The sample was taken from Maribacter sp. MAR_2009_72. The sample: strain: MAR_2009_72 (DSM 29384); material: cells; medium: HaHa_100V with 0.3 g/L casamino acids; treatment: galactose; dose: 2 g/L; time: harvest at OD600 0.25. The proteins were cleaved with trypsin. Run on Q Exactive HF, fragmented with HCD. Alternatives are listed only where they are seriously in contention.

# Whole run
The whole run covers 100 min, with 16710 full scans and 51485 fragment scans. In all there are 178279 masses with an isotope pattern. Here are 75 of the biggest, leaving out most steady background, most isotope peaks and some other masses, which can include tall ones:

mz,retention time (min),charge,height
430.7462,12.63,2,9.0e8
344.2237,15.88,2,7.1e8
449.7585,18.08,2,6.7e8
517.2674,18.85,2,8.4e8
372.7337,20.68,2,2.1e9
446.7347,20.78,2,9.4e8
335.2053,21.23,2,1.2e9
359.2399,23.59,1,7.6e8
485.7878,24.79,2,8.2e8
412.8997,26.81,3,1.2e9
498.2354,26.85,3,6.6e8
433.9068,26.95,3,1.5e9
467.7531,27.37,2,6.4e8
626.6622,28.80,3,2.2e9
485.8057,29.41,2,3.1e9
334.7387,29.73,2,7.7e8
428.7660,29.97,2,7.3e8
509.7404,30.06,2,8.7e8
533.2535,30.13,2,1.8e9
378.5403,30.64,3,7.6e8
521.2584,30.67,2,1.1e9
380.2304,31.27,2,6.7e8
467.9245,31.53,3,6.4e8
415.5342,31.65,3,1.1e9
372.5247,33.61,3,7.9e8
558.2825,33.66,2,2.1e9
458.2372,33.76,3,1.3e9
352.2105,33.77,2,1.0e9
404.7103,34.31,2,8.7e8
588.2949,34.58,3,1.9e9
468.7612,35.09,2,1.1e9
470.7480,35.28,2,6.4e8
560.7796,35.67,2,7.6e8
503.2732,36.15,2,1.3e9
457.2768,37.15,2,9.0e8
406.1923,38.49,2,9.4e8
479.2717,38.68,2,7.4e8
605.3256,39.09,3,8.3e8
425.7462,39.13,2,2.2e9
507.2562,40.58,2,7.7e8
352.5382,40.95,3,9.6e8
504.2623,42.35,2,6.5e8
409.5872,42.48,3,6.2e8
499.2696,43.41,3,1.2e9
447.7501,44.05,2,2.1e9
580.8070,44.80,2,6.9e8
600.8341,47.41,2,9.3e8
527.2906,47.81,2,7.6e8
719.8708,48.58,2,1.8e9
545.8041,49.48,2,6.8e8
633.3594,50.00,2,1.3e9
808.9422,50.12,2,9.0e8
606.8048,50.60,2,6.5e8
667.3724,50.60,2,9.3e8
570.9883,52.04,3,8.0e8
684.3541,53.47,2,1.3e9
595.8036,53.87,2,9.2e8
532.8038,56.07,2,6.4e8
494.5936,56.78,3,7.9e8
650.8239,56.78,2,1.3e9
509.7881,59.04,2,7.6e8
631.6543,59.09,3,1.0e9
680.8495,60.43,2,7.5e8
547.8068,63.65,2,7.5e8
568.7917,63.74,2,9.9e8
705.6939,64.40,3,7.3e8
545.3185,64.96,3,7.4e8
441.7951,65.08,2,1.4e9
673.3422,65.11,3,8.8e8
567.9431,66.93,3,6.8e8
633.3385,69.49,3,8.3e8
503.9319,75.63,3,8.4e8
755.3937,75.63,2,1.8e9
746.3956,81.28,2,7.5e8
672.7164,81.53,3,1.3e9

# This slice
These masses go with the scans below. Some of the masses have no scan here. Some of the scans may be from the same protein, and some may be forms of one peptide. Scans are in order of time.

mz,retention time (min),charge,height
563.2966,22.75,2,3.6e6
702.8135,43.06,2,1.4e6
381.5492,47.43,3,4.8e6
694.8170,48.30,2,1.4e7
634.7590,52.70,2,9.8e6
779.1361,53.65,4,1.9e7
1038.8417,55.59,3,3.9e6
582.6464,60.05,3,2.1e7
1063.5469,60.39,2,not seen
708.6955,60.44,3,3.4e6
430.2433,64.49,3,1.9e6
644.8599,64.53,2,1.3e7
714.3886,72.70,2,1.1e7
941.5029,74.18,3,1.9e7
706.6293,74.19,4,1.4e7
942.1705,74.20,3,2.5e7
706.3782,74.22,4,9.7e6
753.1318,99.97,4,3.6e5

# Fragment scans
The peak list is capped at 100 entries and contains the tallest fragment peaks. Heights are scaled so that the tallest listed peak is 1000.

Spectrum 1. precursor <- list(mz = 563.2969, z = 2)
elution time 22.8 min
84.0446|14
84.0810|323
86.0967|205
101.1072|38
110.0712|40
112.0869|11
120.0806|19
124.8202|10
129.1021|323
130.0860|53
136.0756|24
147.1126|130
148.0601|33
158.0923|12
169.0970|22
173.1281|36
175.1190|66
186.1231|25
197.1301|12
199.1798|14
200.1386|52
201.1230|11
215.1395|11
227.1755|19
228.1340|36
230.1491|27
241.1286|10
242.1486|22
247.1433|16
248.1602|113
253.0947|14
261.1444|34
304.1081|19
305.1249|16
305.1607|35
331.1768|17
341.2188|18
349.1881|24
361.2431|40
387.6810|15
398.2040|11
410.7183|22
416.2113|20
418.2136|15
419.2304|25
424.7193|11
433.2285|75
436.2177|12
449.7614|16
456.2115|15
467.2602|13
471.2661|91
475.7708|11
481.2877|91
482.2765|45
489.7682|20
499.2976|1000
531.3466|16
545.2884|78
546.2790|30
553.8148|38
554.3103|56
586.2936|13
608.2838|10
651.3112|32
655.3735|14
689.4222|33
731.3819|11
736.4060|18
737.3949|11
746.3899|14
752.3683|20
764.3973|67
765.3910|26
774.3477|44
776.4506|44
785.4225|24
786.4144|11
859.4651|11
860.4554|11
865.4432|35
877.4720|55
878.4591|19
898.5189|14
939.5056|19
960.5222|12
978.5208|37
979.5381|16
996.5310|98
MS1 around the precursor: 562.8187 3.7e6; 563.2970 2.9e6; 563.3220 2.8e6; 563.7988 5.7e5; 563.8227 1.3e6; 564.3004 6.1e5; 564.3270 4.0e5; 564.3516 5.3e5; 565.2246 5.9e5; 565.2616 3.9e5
Peptide call: TKDHAAQLLE
Est. probability: 80%
Annotation:
| m/z | ion |
|---|---|
| 148.0601 | y1 +E |
| 261.1444 | y2 +L |
| 230.1491 | b2 +TK |
| 752.3683 | b7 |
| 865.4432 | b8 +L |
| 433.2285 | b8++ |
| 978.5208 | b9 +L |
| 489.7682 | b9++ |
| 764.3973 | y7-NH3 |
| 424.7193 | b8-NH3++ |
| 960.5222 | b9-H2O |
| 84.0446 | Imm-E-H2O |
| 84.0810 | Imm-K-NH3 |
| 86.0967 | Imm-L/I |
| 101.1072 | Imm-K |
| 110.0712 | Imm-H |
Further peaks fit a co-eluting peptide: KGYSGTGILTK/2 at m/z 562.82, with y1 147.1126, b2 186.1231, y2 248.1602, b3 349.1881, y3 361.2431, b4 436.2177, y5 531.3466, b7 651.3112, y8 776.4506, b9 877.4720, y9 939.5056, y10 996.5310

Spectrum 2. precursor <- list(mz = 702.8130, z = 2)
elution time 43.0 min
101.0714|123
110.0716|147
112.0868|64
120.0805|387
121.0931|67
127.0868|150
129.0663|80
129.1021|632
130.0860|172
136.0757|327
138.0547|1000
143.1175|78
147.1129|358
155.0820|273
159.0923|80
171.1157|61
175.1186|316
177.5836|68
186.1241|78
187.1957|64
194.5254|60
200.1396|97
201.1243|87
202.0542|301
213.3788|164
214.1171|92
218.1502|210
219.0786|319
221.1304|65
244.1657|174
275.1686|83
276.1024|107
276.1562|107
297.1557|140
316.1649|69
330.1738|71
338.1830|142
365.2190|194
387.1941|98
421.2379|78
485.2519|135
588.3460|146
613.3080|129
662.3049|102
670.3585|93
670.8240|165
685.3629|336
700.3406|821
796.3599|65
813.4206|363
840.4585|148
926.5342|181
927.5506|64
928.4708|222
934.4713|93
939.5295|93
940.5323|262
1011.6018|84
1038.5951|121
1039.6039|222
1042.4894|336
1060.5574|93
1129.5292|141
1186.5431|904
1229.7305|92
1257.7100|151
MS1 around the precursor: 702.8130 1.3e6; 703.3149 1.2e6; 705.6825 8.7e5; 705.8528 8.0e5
Peptide call: AM[+15.9949]GSNDISQFYR
Est. probability: 99%
Annotation:
| m/z | ion |
|---|---|
| 175.1186 | y1 +R |
| 338.1830 | y2 +Y |
| 485.2519 | y3 +F |
| 613.3080 | y4 +Q |
| 700.3406 | y5 +S |
| 813.4206 | y6 +I |
| 928.4708 | y7 +D |
| 1042.4894 | y8 +N |
| 1129.5292 | y9 +S |
| 1186.5431 | y10 +G |
| 219.0786 | b2 +AM[+15.9949] |
| 276.1024 | b3 +G |
| 155.0820 | b2-CH4SO |
| 101.0714 | Imm-Q |
| 112.0868 | Imm-R-NH3 |
| 120.0805 | Imm-F |
| 136.0757 | Imm-Y |

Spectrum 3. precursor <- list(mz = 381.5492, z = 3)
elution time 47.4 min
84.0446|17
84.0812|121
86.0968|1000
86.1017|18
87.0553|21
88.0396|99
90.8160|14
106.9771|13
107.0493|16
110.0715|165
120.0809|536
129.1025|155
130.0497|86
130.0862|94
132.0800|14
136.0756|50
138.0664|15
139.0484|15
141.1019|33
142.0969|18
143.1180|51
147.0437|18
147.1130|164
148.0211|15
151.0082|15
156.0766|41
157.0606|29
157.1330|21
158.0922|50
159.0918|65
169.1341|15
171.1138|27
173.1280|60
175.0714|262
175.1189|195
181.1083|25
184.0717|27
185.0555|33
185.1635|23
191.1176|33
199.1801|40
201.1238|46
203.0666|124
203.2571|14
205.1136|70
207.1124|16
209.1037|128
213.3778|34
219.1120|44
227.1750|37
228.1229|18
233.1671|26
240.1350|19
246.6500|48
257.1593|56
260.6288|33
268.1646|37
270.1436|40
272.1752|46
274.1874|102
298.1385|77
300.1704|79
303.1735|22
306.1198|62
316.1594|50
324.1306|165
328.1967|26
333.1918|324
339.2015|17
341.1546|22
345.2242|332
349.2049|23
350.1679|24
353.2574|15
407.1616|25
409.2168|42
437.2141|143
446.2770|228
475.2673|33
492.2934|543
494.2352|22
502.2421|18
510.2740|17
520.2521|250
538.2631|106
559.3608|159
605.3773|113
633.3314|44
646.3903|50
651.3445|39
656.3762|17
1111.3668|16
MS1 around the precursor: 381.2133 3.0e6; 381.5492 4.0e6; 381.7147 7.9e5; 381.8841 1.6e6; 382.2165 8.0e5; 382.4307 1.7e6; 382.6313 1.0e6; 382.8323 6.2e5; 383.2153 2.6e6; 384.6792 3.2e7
Peptide call: HADITLFAVR
Est. probability: 99%
Annotation:
| m/z | ion |
|---|---|
| 175.1189 | y1 +R |
| 274.1874 | y2 +V |
| 345.2242 | y3 +A |
| 492.2934 | y4 +F |
| 246.6500 | y4++ |
| 605.3773 | y5 +L |
| 209.1037 | b2 +HA |
| 324.1306 | b3 +D |
| 437.2141 | b4 +I |
| 219.1120 | b4++ |
| 538.2631 | b5 +T |
| 651.3445 | b6 +L |
| 158.0922 | y1-NH3 |
| 257.1593 | y2-NH3 |
| 328.1967 | y3-NH3 |
| 475.2673 | y4-NH3 |
| 306.1198 | b3-H2O |
| 520.2521 | b5-H2O |
| 260.6288 | b5-H2O++ |
| 633.3314 | b6-H2O |
| 181.1083 | a2 |
| 409.2168 | a4 |
| 143.1180 | internal AV-CO |
| 171.1138 | internal AV |
| 86.0968 | Imm-L/I |
| 88.0396 | Imm-D |
| 110.0715 | Imm-H |
| 120.0809 | Imm-F |

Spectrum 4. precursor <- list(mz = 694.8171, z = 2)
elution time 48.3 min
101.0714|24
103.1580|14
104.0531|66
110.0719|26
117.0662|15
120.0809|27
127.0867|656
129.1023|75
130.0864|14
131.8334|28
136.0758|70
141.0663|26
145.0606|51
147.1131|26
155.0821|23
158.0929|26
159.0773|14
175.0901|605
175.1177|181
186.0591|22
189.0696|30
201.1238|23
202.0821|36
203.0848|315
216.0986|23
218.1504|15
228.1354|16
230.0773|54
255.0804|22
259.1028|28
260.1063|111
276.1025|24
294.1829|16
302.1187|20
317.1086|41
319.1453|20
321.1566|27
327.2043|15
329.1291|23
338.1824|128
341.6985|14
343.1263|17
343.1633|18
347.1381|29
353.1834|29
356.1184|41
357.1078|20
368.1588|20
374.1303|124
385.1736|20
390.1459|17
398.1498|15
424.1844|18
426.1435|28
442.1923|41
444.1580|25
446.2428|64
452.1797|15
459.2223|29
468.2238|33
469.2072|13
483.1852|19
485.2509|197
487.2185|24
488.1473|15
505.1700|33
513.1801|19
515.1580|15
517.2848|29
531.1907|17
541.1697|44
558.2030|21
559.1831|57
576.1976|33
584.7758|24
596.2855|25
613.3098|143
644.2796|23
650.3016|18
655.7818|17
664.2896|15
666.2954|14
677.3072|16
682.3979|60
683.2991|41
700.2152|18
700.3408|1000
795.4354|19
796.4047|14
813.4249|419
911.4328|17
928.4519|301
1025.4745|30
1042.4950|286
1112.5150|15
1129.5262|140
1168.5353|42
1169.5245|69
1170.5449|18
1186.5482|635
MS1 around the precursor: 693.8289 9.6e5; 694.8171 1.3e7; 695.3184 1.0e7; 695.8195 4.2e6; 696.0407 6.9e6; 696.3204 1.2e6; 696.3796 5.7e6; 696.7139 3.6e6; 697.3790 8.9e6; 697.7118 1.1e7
Against scan 2, this peptide measures about 15.99 Da lighter. Shared peaks include that scan's y3, y4, y5, y6, y7, y8, y9 and y10. Shifted by that mass: scan 2's b2 to 203.0848, b3 to 260.1063.
Peptide call: AMGSNDISQFYR
Est. probability: 99%
Annotation:
| m/z | ion |
|---|---|
| 175.1177 | y1 +R |
| 338.1824 | y2 +Y |
| 485.2509 | y3 +F |
| 613.3098 | y4 +Q |
| 700.3408 | y5 +S |
| 813.4249 | y6 +I |
| 928.4519 | y7 +D |
| 1042.4950 | y8 +N |
| 1129.5262 | y9 +S |
| 1186.5482 | y10 +G |
| 203.0848 | b2 +AM |
| 260.1063 | b3 +G |
| 347.1381 | b4 +S |
| 158.0929 | y1-NH3 |
| 321.1566 | y2-NH3 |
| 468.2238 | y3-NH3 |
| 596.2855 | y4-NH3 |
| 796.4047 | y6-NH3 |
| 911.4328 | y7-NH3 |
| 1025.4745 | y8-NH3 |
| 1168.5353 | y10-H2O |
| 1169.5245 | y10-NH3 |
| 584.7758 | y10-H2O++ |
| 329.1291 | b4-H2O |
| 444.1580 | b5-NH3 |
| 558.2030 | b6-H2O |
| 559.1831 | b6-NH3 |
| 175.0901 | a2 |
| 319.1453 | a4 |
| 117.0662 | internal GS-CO |
| 145.0606 | internal GS |
| 189.0696 | internal MG |
| 201.1238 | internal IS |
| 202.0821 | internal SN |
| 216.0986 | internal SQ |
| 230.0773 | internal ND |
| 259.1028 | internal GSN |
| 276.1025 | internal MGS |
| 317.1086 | internal SND |
| 343.1633 | internal NDI |
| 374.1303 | internal GSND |
| 390.1459 | internal MGSN |
| 101.0714 | Imm-Q |
| 104.0531 | Imm-M |
| 120.0809 | Imm-F |
| 136.0758 | Imm-Y |

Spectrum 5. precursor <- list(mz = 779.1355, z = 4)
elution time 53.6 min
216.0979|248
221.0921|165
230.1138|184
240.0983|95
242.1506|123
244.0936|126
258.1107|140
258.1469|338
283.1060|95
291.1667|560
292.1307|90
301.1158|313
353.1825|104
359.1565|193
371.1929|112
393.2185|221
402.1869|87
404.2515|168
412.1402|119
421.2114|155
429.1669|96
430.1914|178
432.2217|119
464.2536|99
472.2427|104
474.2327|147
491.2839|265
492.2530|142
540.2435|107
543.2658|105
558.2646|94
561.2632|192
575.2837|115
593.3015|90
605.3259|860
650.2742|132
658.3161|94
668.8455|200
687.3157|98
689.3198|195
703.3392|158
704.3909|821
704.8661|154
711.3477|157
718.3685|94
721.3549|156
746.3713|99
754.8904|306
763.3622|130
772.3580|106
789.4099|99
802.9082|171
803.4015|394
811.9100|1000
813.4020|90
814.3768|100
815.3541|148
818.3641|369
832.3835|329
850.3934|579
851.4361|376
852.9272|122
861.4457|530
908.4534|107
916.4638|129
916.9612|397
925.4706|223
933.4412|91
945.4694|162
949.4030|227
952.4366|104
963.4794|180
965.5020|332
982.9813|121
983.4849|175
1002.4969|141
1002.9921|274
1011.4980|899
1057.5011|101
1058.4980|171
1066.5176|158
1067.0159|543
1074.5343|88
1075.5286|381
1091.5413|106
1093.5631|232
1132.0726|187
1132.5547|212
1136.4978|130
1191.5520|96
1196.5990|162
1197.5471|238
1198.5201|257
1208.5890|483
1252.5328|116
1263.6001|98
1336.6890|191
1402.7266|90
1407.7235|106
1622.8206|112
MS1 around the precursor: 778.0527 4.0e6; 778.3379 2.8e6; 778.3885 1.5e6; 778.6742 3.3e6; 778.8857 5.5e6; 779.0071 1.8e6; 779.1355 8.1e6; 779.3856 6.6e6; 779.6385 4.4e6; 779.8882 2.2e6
Peptide call: SLGYATQEIQGDQVNTAKDQNFVNSLSGK via the M+1 peak
Est. probability: 99%
Annotation:
| m/z | ion |
|---|---|
| 291.1667 | y3 +SGK |
| 404.2515 | y4 +L |
| 491.2839 | y5 +S |
| 605.3259 | y6 +N |
| 704.3909 | y7 +V |
| 965.5020 | y9 +NF |
| 1093.5631 | y10 +Q |
| 1208.5890 | y11 +D |
| 1336.6890 | y12 +K |
| 668.8455 | y12++ |
| 1407.7235 | y13 +A |
| 754.8904 | y14++ +T |
| 1622.8206 | y15 +N |
| 811.9100 | y15++ |
| 861.4457 | y16++ +V |
| 925.4706 | y17++ +Q |
| 982.9813 | y18++ +D |
| 1011.4980 | y19++ +G |
| 1075.5286 | y20++ +Q |
| 1132.0726 | y21++ +I |
| 1196.5990 | y22++ +E |
| 258.1469 | b3 +SLG |
| 421.2114 | b4 +Y |
| 492.2530 | b5 +A |
| 593.3015 | b6 +T |
| 721.3549 | b7 +Q |
| 850.3934 | b8 +E |
| 963.4794 | b9 +I |
| 1091.5413 | b10 +Q |
| 1263.6001 | b12 +GD |
| 1191.5520 | y11-NH3 |
| 746.3713 | y14-NH3++ |
| 802.9082 | y15-H2O++ |
| 803.4015 | y15-NH3++ |
| 852.9272 | y16-NH3++ |
| 916.4638 | y17-H2O++ |
| 916.9612 | y17-NH3++ |
| 1002.4969 | y19-H2O++ |
| 1002.9921 | y19-NH3++ |
| 1066.5176 | y20-H2O++ |
| 1067.0159 | y20-NH3++ |
| 474.2327 | b5-H2O |
| 575.2837 | b6-H2O |
| 703.3392 | b7-H2O |
| 832.3835 | b8-H2O |
| 945.4694 | b9-H2O |
| 464.2536 | a5 |
| 216.0979 | internal NT |
| 221.0921 | internal GY |
| 230.1138 | internal TQ |
| 240.0983 | internal QE-H2O |
| 242.1506 | internal IQ |
| 244.0936 | internal DQ |
| 258.1107 | internal QE |
| 292.1307 | internal GYA |
| 301.1158 | internal QGD |
| 353.1825 | internal QEI-H2O |
| 359.1565 | internal TQE |
| 371.1929 | internal QEI |
| 430.1914 | internal ATQE |
| 472.2427 | internal TQEI |
| 983.4849 | y18++ iso1 |

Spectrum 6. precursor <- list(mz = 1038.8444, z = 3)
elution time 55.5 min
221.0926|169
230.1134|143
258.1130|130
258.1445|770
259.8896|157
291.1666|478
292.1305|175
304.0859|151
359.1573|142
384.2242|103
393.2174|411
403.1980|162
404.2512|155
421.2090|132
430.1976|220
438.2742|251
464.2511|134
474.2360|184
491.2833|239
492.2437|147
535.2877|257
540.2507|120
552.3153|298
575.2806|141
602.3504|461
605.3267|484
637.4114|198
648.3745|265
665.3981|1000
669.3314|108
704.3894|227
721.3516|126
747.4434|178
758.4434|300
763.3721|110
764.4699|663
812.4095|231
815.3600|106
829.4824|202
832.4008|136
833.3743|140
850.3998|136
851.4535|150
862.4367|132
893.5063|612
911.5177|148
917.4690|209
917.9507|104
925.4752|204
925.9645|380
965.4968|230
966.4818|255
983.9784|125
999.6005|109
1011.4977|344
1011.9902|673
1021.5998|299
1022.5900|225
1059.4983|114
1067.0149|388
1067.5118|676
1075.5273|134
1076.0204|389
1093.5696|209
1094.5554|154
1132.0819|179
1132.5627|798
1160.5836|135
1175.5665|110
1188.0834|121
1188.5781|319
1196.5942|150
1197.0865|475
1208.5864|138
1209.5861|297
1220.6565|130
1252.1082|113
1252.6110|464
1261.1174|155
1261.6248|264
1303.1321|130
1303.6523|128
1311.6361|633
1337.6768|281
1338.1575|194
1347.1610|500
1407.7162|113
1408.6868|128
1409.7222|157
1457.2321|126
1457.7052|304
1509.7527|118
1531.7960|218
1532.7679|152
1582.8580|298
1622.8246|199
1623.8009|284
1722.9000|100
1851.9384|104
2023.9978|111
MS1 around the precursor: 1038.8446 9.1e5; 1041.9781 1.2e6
Peptide call: SLGYATQEIQGDQVNTAKDQN[+0.9840]FVNSLSGK via the M+1 peak
Est. probability: 70%
Other possibilities: SLGYATQEIQGDQVNTAKDQ[+0.9840]NFVNSLSGK via the M+1 peak [20%]
Annotation, taking the likeliest candidate:
| m/z | ion |
|---|---|
| 291.1666 | y3 +SGK |
| 404.2512 | y4 +L |
| 491.2833 | y5 +S |
| 605.3267 | y6 +N |
| 704.3894 | y7 +V |
| 851.4535 | y8 +F |
| 966.4818 | y9 +N[+0.9840] |
| 1094.5554 | y10 +Q |
| 1209.5861 | y11 +D |
| 1337.6768 | y12 +K |
| 669.3314 | y12++ |
| 1408.6868 | y13 +A |
| 1509.7527 | y14 +T |
| 1623.8009 | y15 +N |
| 812.4095 | y15++ |
| 925.9645 | y17++ +QV |
| 1011.9902 | y19++ +GD |
| 1076.0204 | y20++ +Q |
| 1132.5627 | y21++ +I |
| 1197.0865 | y22++ +E |
| 1261.1174 | y23++ +Q |
| 1311.6361 | y24++ +T |
| 1347.1610 | y25++ +A |
| 258.1445 | b3 +SLG |
| 421.2090 | b4 +Y |
| 492.2437 | b5 +A |
| 721.3516 | b7 +TQ |
| 850.3998 | b8 +E |
| 917.4690 | y17-NH3++ |
| 1067.0149 | y20-H2O++ |
| 1067.5118 | y20-NH3++ |
| 1188.0834 | y22-H2O++ |
| 1188.5781 | y22-NH3++ |
| 1252.1082 | y23-H2O++ |
| 1252.6110 | y23-NH3++ |
| 1338.1575 | y25-H2O++ |
| 403.1980 | b4-H2O |
| 474.2360 | b5-H2O |
| 575.2806 | b6-H2O |
| 833.3743 | b8-NH3 |
| 1303.1321 | b24-H2O++ |
| 464.2511 | a5 |
| 221.0926 | internal GY |
| 230.1134 | internal TQ |
| 292.1305 | internal GYA |
| 359.1573 | internal TQE |
| 1261.6248 | y23++ iso1 |

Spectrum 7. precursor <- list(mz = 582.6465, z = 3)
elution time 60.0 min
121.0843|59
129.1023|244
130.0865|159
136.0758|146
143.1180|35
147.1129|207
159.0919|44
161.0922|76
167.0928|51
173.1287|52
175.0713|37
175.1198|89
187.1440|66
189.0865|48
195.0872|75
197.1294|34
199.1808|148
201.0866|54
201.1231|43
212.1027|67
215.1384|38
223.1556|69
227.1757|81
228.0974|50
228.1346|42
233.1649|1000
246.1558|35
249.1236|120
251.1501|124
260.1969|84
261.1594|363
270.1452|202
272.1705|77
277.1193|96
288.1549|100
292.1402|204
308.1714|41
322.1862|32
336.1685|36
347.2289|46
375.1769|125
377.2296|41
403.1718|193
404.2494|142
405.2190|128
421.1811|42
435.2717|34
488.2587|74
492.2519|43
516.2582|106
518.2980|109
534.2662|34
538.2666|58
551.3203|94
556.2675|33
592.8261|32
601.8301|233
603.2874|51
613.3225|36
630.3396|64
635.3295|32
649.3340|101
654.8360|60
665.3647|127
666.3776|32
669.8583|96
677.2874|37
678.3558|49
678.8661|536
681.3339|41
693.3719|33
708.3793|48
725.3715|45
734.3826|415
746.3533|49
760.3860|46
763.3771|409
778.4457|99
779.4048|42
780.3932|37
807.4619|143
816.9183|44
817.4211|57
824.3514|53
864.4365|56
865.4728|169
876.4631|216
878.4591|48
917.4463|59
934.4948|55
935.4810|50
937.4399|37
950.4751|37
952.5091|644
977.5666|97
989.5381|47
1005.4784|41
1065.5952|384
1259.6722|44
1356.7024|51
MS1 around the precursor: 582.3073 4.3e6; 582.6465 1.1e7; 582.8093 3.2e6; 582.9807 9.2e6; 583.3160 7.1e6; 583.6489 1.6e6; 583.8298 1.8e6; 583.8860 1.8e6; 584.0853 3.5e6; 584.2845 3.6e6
Peptide call: LFEPGHLSSLNFGSLK
Est. probability: 99%
Annotation:
| m/z | ion |
|---|---|
| 147.1129 | y1 +K |
| 260.1969 | y2 +L |
| 347.2289 | y3 +S |
| 404.2494 | y4 +G |
| 551.3203 | y5 +F |
| 665.3647 | y6 +N |
| 778.4457 | y7 +L |
| 865.4728 | y8 +S |
| 952.5091 | y9 +S |
| 1065.5952 | y10 +L |
| 601.8301 | y11++ +H |
| 1259.6722 | y12 +G |
| 630.3396 | y12++ |
| 678.8661 | y13++ +P |
| 816.9183 | y15++ +FE |
| 261.1594 | b2 +LF |
| 681.3339 | b6 |
| 129.1023 | y1-H2O |
| 130.0865 | y1-NH3 |
| 934.4948 | y9-H2O |
| 935.4810 | y9-NH3 |
| 592.8261 | y11-H2O++ |
| 669.8583 | y13-H2O++ |
| 734.3826 | y14-H2O++ |
| 950.4751 | b9-H2O |
| 233.1649 | a2 |
| 167.0928 | internal GH-CO |
| 173.1287 | internal LS-CO |
| 175.0713 | internal SS |
| 195.0872 | internal GH |
| 201.1231 | internal LS |
| 223.1556 | internal HL-CO |
| 228.1346 | internal LN |
| 249.1236 | internal FE-CO |
| 251.1501 | internal HL |
| 270.1452 | internal LSS-H2O |
| 277.1193 | internal FE |
| 288.1549 | internal LSS |
| 292.1402 | internal PGH |
| 308.1714 | internal GHL |
| 421.1811 | internal EPGH |
| 817.4211 | y15++ iso1 |

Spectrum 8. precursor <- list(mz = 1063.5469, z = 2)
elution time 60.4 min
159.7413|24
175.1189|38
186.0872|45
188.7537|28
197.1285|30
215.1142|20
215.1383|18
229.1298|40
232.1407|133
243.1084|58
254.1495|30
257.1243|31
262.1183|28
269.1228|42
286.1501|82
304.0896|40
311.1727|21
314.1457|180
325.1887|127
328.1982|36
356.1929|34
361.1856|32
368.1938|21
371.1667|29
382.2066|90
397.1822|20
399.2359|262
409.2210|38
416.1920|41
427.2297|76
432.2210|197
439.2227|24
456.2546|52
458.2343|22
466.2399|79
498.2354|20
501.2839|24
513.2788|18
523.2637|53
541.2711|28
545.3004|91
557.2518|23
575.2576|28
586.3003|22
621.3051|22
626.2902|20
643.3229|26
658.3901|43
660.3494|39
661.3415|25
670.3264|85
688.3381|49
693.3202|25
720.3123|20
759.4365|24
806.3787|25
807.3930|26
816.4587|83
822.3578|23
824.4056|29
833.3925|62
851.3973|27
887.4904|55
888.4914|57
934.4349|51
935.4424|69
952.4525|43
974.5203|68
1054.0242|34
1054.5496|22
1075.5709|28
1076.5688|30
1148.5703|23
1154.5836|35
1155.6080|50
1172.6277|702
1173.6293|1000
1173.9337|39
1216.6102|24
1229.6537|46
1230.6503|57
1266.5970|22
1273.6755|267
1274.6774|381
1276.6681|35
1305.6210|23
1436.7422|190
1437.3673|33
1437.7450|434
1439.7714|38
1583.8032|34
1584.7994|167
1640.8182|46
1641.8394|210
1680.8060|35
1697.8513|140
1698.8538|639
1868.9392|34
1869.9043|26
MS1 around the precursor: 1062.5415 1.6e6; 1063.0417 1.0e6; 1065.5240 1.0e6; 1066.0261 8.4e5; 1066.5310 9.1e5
Peptide call: AGGAGIGGFYTPTSAGTLIAEGR via the M+2 peak
Est. probability: 99%
Annotation:
| m/z | ion |
|---|---|
| 175.1189 | y1 +R |
| 232.1407 | y2 +G |
| 361.1856 | y3 +E |
| 432.2210 | y4 +A |
| 545.3004 | y5 +I |
| 658.3901 | y6 +L |
| 759.4365 | y7 +T |
| 816.4587 | y8 +G |
| 887.4904 | y9 +A |
| 974.5203 | y10 +S |
| 1075.5709 | y11 +T |
| 1172.6277 | y12 +P |
| 1273.6755 | y13 +T |
| 1436.7422 | y14 +Y |
| 1583.8032 | y15 +F |
| 1640.8182 | y16 +G |
| 1697.8513 | y17 +G |
| 186.0872 | b3 +AGG |
| 257.1243 | b4 +A |
| 314.1457 | b5 +G |
| 427.2297 | b6 +I |
| 541.2711 | b8 +GG |
| 688.3381 | b9 +F |
| 851.3973 | b10 +Y |
| 952.4525 | b11 +T |
| 215.1142 | y2-NH3 |
| 1155.6080 | y12-NH3 |
| 1680.8060 | y17-NH3 |
| 409.2210 | b6-H2O |
| 466.2399 | b7-H2O |
| 523.2637 | b8-H2O |
| 670.3264 | b9-H2O |
| 833.3925 | b10-H2O |
| 934.4349 | b11-H2O |
| 229.1298 | a4 |
| 286.1501 | a5 |
| 399.2359 | a6 |
| 513.2788 | a8 |
| 660.3494 | a9 |
| 1054.0242 | parent-NH3++ |
| 243.1084 | internal GGAG |
| 262.1183 | internal GGF |
| 888.4914 | y9 iso1 |
| 935.4424 | b11-H2O iso1 |
| 1076.5688 | y11 iso1 |
| 1173.6293 | y12 iso1 |
| 1274.6774 | y13 iso1 |
| 1437.7450 | y14 iso1 |
| 1584.7994 | y15 iso1 |
| 1698.8538 | y17 iso1 |

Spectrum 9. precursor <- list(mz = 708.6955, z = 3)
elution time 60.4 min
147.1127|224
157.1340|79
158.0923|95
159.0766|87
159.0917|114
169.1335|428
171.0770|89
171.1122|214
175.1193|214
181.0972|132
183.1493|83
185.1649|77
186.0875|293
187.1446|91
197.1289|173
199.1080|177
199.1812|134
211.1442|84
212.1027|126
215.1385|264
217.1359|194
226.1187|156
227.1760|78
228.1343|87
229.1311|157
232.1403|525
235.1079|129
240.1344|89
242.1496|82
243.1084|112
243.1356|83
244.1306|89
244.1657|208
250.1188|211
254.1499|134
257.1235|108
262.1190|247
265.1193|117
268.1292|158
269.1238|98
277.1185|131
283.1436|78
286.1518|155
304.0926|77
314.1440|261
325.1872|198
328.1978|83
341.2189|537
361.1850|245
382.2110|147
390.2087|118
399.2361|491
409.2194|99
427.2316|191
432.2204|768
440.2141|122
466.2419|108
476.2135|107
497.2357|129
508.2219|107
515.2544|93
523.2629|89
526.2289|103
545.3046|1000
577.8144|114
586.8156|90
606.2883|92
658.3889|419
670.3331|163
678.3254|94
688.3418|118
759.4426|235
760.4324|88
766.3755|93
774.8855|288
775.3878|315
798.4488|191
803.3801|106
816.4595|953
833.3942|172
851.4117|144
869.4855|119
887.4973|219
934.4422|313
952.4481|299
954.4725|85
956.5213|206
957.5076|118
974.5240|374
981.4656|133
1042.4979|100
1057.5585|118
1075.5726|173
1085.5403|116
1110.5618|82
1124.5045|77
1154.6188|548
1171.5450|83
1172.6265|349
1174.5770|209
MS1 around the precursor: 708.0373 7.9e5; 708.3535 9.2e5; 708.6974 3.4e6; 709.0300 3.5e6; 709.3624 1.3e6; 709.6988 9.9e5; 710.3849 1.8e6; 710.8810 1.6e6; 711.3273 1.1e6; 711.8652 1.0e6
Peptide call: AGGAGIGGFYTPTSAGTLIAEGR
Est. probability: 99%
Annotation:
| m/z | ion |
|---|---|
| 175.1193 | y1 +R |
| 232.1403 | y2 +G |
| 361.1850 | y3 +E |
| 181.0972 | y3++ |
| 432.2204 | y4 +A |
| 545.3046 | y5 +I |
| 658.3889 | y6 +L |
| 759.4426 | y7 +T |
| 816.4595 | y8 +G |
| 887.4973 | y9 +A |
| 974.5240 | y10 +S |
| 1075.5726 | y11 +T |
| 1172.6265 | y12 +P |
| 586.8156 | y12++ |
| 186.0875 | b3 +AGG |
| 257.1235 | b4 +A |
| 314.1440 | b5 +G |
| 427.2316 | b6 +I |
| 688.3418 | b9 +GGF |
| 851.4117 | b10 +Y |
| 952.4481 | b11 +T |
| 798.4488 | y8-H2O |
| 869.4855 | y9-H2O |
| 956.5213 | y10-H2O |
| 957.5076 | y10-NH3 |
| 1057.5585 | y11-H2O |
| 1154.6188 | y12-H2O |
| 577.8144 | y12-H2O++ |
| 409.2194 | b6-H2O |
| 466.2419 | b7-H2O |
| 523.2629 | b8-H2O |
| 670.3331 | b9-H2O |
| 833.3942 | b10-H2O |
| 934.4422 | b11-H2O |
| 158.0923 | a3 |
| 229.1311 | a4 |
| 286.1518 | a5 |
| 399.2361 | a6 |
| 159.0766 | internal SA |
| 171.1122 | internal GI |
| 187.1446 | internal TL-CO |
| 197.1289 | internal TL-H2O |
| 199.1080 | internal TP |
| 199.1812 | internal LI-CO |
| 215.1385 | internal TL |
| 227.1760 | internal LI |
| 228.1343 | internal GIG |
| 242.1496 | internal AGI |
| 243.1084 | internal GGAG |
| 262.1190 | internal GGF |
| 265.1193 | internal YT |

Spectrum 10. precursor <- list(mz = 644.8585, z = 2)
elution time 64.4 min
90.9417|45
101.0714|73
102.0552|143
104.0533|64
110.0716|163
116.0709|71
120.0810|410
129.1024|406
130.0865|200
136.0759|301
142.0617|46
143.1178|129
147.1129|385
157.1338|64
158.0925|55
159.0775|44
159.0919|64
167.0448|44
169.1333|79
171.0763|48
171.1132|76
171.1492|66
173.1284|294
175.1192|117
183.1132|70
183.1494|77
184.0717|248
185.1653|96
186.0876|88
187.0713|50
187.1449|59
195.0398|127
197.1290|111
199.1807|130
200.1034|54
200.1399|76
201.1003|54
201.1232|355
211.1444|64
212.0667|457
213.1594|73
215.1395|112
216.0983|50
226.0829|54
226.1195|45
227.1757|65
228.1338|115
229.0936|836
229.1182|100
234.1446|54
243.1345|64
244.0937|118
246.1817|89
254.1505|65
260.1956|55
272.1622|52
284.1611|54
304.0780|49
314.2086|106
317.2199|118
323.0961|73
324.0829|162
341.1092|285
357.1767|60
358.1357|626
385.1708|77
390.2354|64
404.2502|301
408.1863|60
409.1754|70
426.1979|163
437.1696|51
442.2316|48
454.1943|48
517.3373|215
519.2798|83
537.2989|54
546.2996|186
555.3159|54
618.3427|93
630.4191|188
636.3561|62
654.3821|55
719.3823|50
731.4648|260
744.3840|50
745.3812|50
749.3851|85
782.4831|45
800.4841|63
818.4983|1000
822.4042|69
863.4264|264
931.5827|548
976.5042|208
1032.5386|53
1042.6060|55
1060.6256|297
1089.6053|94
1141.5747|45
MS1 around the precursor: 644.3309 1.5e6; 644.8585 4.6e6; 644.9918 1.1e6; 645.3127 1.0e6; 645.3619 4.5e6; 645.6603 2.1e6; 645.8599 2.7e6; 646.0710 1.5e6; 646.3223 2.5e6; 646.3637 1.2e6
Peptide call: NNELSTLLSAVK
Est. probability: 99%
Annotation:
| m/z | ion |
|---|---|
| 147.1129 | y1 +K |
| 246.1817 | y2 +V |
| 317.2199 | y3 +A |
| 404.2502 | y4 +S |
| 517.3373 | y5 +L |
| 630.4191 | y6 +L |
| 731.4648 | y7 +T |
| 818.4983 | y8 +S |
| 931.5827 | y9 +L |
| 1060.6256 | y10 +E |
| 229.0936 | b2 +NN |
| 358.1357 | b3 +E |
| 129.1024 | y1-H2O |
| 130.0865 | y1-NH3 |
| 800.4841 | y8-H2O |
| 1042.6060 | y10-H2O |
| 212.0667 | b2-NH3 |
| 341.1092 | b3-NH3 |
| 454.1943 | b4-NH3 |
| 201.1003 | a2 |
| 143.1178 | internal AV-CO |
| 159.0775 | internal SA |
| 171.1132 | internal AV |
| 187.1449 | internal TL-CO |
| 197.1290 | internal TL-H2O |
| 199.1807 | internal LL-CO |
| 215.1395 | internal TL |
| 216.0983 | internal NE-CO |
| 226.0829 | internal NE-H2O |
| 227.1757 | internal LL |
| 243.1345 | internal EL |
| 244.0937 | internal NE |
| 254.1505 | internal LSA-H2O |
| 272.1622 | internal LSA |
| 357.1767 | internal NEL |
| 102.0552 | Imm-E |
Further peaks fit a co-eluting peptide: SLILNMVEGVSK/2 at m/z 645.36, with b2 201.1232, y2 234.1446, b3 314.2086, y4 390.2354, y5 519.2798, y6 618.3427, y7 749.3851, y8 863.4264, y10 1089.6053

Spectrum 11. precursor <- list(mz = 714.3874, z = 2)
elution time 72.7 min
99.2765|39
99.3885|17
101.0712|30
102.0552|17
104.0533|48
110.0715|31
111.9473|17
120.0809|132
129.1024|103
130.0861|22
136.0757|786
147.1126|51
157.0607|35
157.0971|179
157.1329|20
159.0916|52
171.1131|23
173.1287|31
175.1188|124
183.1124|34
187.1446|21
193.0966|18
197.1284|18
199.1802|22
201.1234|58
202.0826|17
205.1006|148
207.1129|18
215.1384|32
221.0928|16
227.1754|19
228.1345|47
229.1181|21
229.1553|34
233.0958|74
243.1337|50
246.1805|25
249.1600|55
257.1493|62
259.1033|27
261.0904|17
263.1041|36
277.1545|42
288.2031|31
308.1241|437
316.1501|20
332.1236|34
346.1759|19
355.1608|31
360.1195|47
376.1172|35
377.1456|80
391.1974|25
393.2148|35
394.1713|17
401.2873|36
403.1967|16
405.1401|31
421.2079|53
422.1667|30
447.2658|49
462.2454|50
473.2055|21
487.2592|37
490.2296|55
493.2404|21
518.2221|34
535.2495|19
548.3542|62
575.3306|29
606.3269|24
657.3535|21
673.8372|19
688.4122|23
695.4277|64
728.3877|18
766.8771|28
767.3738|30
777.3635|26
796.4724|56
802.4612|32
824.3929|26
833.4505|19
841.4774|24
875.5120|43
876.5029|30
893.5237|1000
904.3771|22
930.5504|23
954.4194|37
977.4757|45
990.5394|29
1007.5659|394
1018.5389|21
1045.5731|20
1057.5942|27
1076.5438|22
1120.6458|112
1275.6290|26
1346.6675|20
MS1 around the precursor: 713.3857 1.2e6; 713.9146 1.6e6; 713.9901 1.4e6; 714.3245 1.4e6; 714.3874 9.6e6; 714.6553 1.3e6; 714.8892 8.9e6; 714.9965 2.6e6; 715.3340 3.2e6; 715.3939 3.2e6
Peptide call: SGYLNPTFFLIR
Est. probability: 99%
Protein: Quinol:cytochrome c oxidoreductase quinone-binding subunit 2 (SAMN05192540_1747, A0A1H4MTY9, Maribacter dokdonensis)
Annotation:
| m/z | ion |
|---|---|
| 175.1188 | y1 +R |
| 288.2031 | y2 +I |
| 401.2873 | y3 +L |
| 548.3542 | y4 +F |
| 695.4277 | y5 +F |
| 796.4724 | y6 +T |
| 893.5237 | y7 +P |
| 447.2658 | y7++ |
| 1007.5659 | y8 +N |
| 1120.6458 | y9 +L |
| 308.1241 | b3 +SGY |
| 421.2079 | b4 +L |
| 535.2495 | b5 +N |
| 875.5120 | y7-H2O |
| 876.5029 | y7-NH3 |
| 990.5394 | y8-NH3 |
| 403.1967 | b4-H2O |
| 518.2221 | b5-NH3 |
| 393.2148 | a4 |
| 193.0966 | internal GY-CO |
| 199.1802 | internal LI-CO |
| 221.0928 | internal GY |
| 227.1754 | internal LI |
| 228.1345 | internal LN |
| 249.1600 | internal YL-CO |
| 277.1545 | internal YL |
| 346.1759 | internal PTF |
| 391.1974 | internal YLN |
| 493.2404 | internal PTFF |
| 606.3269 | internal PTFFL |
| 120.0809 | Imm-F |
| 136.0757 | Imm-Y |

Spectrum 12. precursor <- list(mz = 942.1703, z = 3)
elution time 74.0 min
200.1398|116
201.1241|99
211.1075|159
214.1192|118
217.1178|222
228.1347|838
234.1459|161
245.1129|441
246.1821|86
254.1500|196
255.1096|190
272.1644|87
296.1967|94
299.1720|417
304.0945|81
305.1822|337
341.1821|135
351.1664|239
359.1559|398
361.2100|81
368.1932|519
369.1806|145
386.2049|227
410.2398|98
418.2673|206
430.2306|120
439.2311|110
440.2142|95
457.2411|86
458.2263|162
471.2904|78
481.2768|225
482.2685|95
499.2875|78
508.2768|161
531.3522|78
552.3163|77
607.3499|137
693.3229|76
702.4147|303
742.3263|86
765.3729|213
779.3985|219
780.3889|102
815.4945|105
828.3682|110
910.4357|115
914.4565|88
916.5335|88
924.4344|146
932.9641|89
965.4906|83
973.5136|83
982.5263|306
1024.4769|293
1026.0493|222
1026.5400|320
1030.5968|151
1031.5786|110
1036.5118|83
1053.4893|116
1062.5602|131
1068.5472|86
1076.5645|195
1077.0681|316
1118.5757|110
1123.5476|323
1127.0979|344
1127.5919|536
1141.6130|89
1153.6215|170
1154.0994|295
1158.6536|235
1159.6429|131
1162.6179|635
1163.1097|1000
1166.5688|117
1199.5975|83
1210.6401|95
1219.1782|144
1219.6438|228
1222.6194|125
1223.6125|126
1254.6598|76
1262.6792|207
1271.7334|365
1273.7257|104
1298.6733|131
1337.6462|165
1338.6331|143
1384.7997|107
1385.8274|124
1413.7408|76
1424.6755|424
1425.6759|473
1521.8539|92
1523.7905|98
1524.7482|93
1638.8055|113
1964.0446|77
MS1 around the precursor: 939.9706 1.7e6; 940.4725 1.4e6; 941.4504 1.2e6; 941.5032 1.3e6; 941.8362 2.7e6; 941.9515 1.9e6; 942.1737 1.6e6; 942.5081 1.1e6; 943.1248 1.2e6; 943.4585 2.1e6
Peptide call: LNASIATTSPTEDHIIQNTIGNLLASK via the M+2 peak
Est. probability: 99%
Annotation:
| m/z | ion |
|---|---|
| 234.1459 | y2 +SK |
| 305.1822 | y3 +A |
| 418.2673 | y4 +L |
| 531.3522 | y5 +L |
| 702.4147 | y7 +GN |
| 815.4945 | y8 +I |
| 916.5335 | y9 +T |
| 1030.5968 | y10 +N |
| 1158.6536 | y11 +Q |
| 1271.7334 | y12 +I |
| 1384.7997 | y13 +I |
| 1521.8539 | y14 +H |
| 1964.0446 | y18 |
| 982.5263 | y18++ |
| 1026.0493 | y19++ +S |
| 1076.5645 | y20++ +T |
| 1127.0979 | y21++ +T |
| 1162.6179 | y22++ +A |
| 1262.6792 | y24++ +SI |
| 228.1347 | b2 +LN |
| 299.1720 | b3 +A |
| 386.2049 | b4 +S |
| 499.2875 | b5 +I |
| 217.1178 | y2-NH3 |
| 201.1241 | y4-NH3++ |
| 1141.6130 | y11-NH3 |
| 973.5136 | y18-H2O++ |
| 1118.5757 | y21-NH3++ |
| 1153.6215 | y22-H2O++ |
| 1154.0994 | y22-NH3++ |
| 1210.6401 | y23-NH3++ |
| 211.1075 | b2-NH3 |
| 368.1932 | b4-H2O |
| 369.1806 | b4-NH3 |
| 481.2768 | b5-H2O |
| 482.2685 | b5-NH3 |
| 552.3163 | b6-H2O |
| 200.1398 | a2 |
| 471.2904 | a5 |
| 457.2411 | internal IQNT |
| 693.3229 | internal PTEDHI |
| 1077.0681 | y20++ iso1 |
| 1127.5919 | y21++ iso1 |
| 1163.1097 | y22++ iso1 |

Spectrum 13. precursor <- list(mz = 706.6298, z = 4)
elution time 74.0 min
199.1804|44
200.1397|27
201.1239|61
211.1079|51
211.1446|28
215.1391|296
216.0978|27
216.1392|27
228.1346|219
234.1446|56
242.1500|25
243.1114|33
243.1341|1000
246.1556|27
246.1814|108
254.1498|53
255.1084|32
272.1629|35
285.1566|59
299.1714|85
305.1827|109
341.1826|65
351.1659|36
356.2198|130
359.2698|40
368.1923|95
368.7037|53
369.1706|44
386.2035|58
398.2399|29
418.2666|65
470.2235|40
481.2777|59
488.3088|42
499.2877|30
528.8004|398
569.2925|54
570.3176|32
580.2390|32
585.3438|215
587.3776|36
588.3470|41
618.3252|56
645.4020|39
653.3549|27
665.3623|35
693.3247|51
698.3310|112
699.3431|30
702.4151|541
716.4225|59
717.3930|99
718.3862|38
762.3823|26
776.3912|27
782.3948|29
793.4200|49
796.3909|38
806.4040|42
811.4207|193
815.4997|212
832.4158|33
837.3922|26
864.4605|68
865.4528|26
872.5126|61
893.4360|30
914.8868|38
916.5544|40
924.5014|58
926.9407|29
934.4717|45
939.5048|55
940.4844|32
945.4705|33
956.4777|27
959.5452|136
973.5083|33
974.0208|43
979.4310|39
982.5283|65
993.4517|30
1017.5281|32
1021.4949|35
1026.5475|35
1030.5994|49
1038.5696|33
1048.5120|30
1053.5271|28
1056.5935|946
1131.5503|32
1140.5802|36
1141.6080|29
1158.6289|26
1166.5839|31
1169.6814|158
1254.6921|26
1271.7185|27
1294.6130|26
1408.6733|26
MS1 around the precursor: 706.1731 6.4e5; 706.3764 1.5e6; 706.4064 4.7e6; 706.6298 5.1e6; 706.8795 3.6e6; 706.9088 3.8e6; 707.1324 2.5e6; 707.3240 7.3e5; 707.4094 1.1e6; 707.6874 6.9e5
Peptide call: LNASIATTSPTEDHIIQNTIGNLLASK via the M+1 peak
Est. probability: 99%
Annotation:
| m/z | ion |
|---|---|
| 234.1446 | y2 +SK |
| 305.1827 | y3 +A |
| 418.2666 | y4 +L |
| 702.4151 | y7 +GNL |
| 815.4997 | y8 +I |
| 916.5544 | y9 +T |
| 1030.5994 | y10 +N |
| 982.5283 | y18++ |
| 228.1346 | b2 +LN |
| 299.1714 | b3 +A |
| 386.2035 | b4 +S |
| 499.2877 | b5 +I |
| 776.3912 | b15++ |
| 201.1239 | y4-NH3++ |
| 974.0208 | y18-NH3++ |
| 1017.5281 | y19-NH3++ |
| 211.1079 | b2-NH3 |
| 368.1923 | b4-H2O |
| 481.2777 | b5-H2O |
| 945.4705 | b18-NH3++ |
| 200.1397 | a2 |
| 254.1498 | internal ASI-H2O |
| 272.1629 | internal ASI |
| 285.1566 | internal IGN |
| 398.2399 | internal IGNL |
| 580.2390 | internal PTEDH |
| 693.3247 | internal PTEDHI |

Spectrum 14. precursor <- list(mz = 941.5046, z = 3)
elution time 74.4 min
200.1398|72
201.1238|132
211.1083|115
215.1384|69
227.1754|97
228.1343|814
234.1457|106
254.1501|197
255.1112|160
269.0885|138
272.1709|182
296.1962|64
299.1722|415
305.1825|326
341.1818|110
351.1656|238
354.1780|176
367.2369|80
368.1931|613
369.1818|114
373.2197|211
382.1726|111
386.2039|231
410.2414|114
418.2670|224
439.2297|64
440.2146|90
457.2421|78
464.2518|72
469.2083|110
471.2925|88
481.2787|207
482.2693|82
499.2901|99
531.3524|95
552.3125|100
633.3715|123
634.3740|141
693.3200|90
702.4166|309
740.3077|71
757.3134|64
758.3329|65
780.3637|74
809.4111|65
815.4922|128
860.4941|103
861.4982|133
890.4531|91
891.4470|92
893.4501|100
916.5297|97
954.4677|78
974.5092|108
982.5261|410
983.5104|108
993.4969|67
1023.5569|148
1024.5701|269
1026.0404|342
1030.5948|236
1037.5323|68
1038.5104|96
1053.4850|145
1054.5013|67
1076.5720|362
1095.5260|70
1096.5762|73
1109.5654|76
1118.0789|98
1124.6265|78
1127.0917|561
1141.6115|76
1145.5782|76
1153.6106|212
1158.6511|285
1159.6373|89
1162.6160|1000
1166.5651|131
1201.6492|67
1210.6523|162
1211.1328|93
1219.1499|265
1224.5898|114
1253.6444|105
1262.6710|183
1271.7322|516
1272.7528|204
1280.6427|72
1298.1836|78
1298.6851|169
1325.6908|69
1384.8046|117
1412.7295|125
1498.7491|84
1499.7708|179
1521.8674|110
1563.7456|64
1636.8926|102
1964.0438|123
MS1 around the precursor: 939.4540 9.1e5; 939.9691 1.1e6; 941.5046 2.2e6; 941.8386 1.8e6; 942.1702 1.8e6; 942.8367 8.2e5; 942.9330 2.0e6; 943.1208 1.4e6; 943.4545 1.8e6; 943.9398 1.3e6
Peptide call: LNASIATTSPTEDHIIQNTIGNLLASK
Est. probability: 99%
Annotation:
| m/z | ion |
|---|---|
| 234.1457 | y2 +SK |
| 305.1825 | y3 +A |
| 418.2670 | y4 +L |
| 531.3524 | y5 +L |
| 702.4166 | y7 +GN |
| 815.4922 | y8 +I |
| 1030.5948 | y10 +NT |
| 1158.6511 | y11 +Q |
| 1271.7322 | y12 +I |
| 1384.8046 | y13 +I |
| 1521.8674 | y14 +H |
| 1636.8926 | y15 +D |
| 1964.0438 | y18 +PTE |
| 982.5261 | y18++ |
| 1026.0404 | y19++ +S |
| 1076.5720 | y20++ +T |
| 1127.0917 | y21++ +T |
| 1162.6160 | y22++ +A |
| 1219.1499 | y23++ +I |
| 1262.6710 | y24++ +S |
| 1298.1836 | y25++ +A |
| 228.1343 | b2 +LN |
| 299.1722 | b3 +A |
| 386.2039 | b4 +S |
| 499.2901 | b5 +I |
| 201.1238 | y4-NH3++ |
| 1141.6115 | y11-NH3 |
| 1118.0789 | y21-H2O++ |
| 1153.6106 | y22-H2O++ |
| 1210.6523 | y23-NH3++ |
| 211.1083 | b2-NH3 |
| 368.1931 | b4-H2O |
| 369.1818 | b4-NH3 |
| 481.2787 | b5-H2O |
| 482.2693 | b5-NH3 |
| 552.3125 | b6-H2O |
| 200.1398 | a2 |
| 471.2925 | a5 |
| 215.1384 | internal TI |
| 227.1754 | internal II |
| 457.2421 | internal IQNT |
| 693.3200 | internal PTEDHI |
| 1298.6851 | y25++ iso1 |

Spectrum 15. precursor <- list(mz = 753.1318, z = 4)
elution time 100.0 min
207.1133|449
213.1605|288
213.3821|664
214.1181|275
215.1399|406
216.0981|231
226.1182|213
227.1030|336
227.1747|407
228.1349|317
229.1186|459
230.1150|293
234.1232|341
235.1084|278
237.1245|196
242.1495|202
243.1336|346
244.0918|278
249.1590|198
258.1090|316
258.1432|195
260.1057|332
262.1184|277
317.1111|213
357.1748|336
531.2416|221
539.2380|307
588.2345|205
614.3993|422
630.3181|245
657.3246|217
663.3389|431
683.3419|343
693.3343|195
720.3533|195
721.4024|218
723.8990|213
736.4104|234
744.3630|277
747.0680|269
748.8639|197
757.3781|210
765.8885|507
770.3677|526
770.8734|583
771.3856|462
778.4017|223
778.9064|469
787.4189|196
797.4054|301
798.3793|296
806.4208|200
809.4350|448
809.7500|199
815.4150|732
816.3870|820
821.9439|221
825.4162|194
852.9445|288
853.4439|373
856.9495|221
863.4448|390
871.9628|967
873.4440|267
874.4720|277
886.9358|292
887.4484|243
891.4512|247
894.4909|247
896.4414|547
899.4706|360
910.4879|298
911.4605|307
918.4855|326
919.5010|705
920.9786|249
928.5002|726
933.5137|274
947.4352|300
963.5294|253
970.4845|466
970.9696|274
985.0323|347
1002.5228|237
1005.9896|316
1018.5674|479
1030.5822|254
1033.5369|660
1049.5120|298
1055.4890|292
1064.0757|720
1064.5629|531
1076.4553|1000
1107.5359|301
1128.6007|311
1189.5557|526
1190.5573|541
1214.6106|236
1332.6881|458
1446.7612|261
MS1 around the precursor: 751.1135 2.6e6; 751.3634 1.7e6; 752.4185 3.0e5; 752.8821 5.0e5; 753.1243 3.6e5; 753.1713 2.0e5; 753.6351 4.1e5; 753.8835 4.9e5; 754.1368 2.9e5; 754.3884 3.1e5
Peptide call: no peptide assigned

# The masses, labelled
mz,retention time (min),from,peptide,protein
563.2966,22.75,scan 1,TKDHAAQLLE (uncertain),-
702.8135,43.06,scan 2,AM[+15.9949]GSNDISQFYR,-
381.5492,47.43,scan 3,HADITLFAVR,-
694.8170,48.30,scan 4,AMGSNDISQFYR,-
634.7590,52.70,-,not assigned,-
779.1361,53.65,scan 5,SLGYATQEIQGDQVNTAKDQNFVNSLSGK via the M+1 peak,-
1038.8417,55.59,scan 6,SLGYATQEIQGDQVNTAKDQN[+0.9840]FVNSLSGK via the M+1 peak (uncertain),-
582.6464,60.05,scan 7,LFEPGHLSSLNFGSLK,-
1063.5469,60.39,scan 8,AGGAGIGGFYTPTSAGTLIAEGR via the M+2 peak,-
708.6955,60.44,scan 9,AGGAGIGGFYTPTSAGTLIAEGR,-
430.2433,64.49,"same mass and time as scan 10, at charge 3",NNELSTLLSAVK,-
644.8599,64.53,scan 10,NNELSTLLSAVK,-
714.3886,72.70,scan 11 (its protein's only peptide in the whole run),SGYLNPTFFLIR,Quinol:cytochrome c oxidoreductase quinone-binding subunit 2 (A0A1H4MTY9) (rests on one peptide)
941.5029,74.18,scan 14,LNASIATTSPTEDHIIQNTIGNLLASK,-
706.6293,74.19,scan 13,LNASIATTSPTEDHIIQNTIGNLLASK via the M+1 peak,-
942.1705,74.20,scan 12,LNASIATTSPTEDHIIQNTIGNLLASK via the M+2 peak,-
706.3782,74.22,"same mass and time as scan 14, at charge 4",LNASIATTSPTEDHIIQNTIGNLLASK,-
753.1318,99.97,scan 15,not assigned,-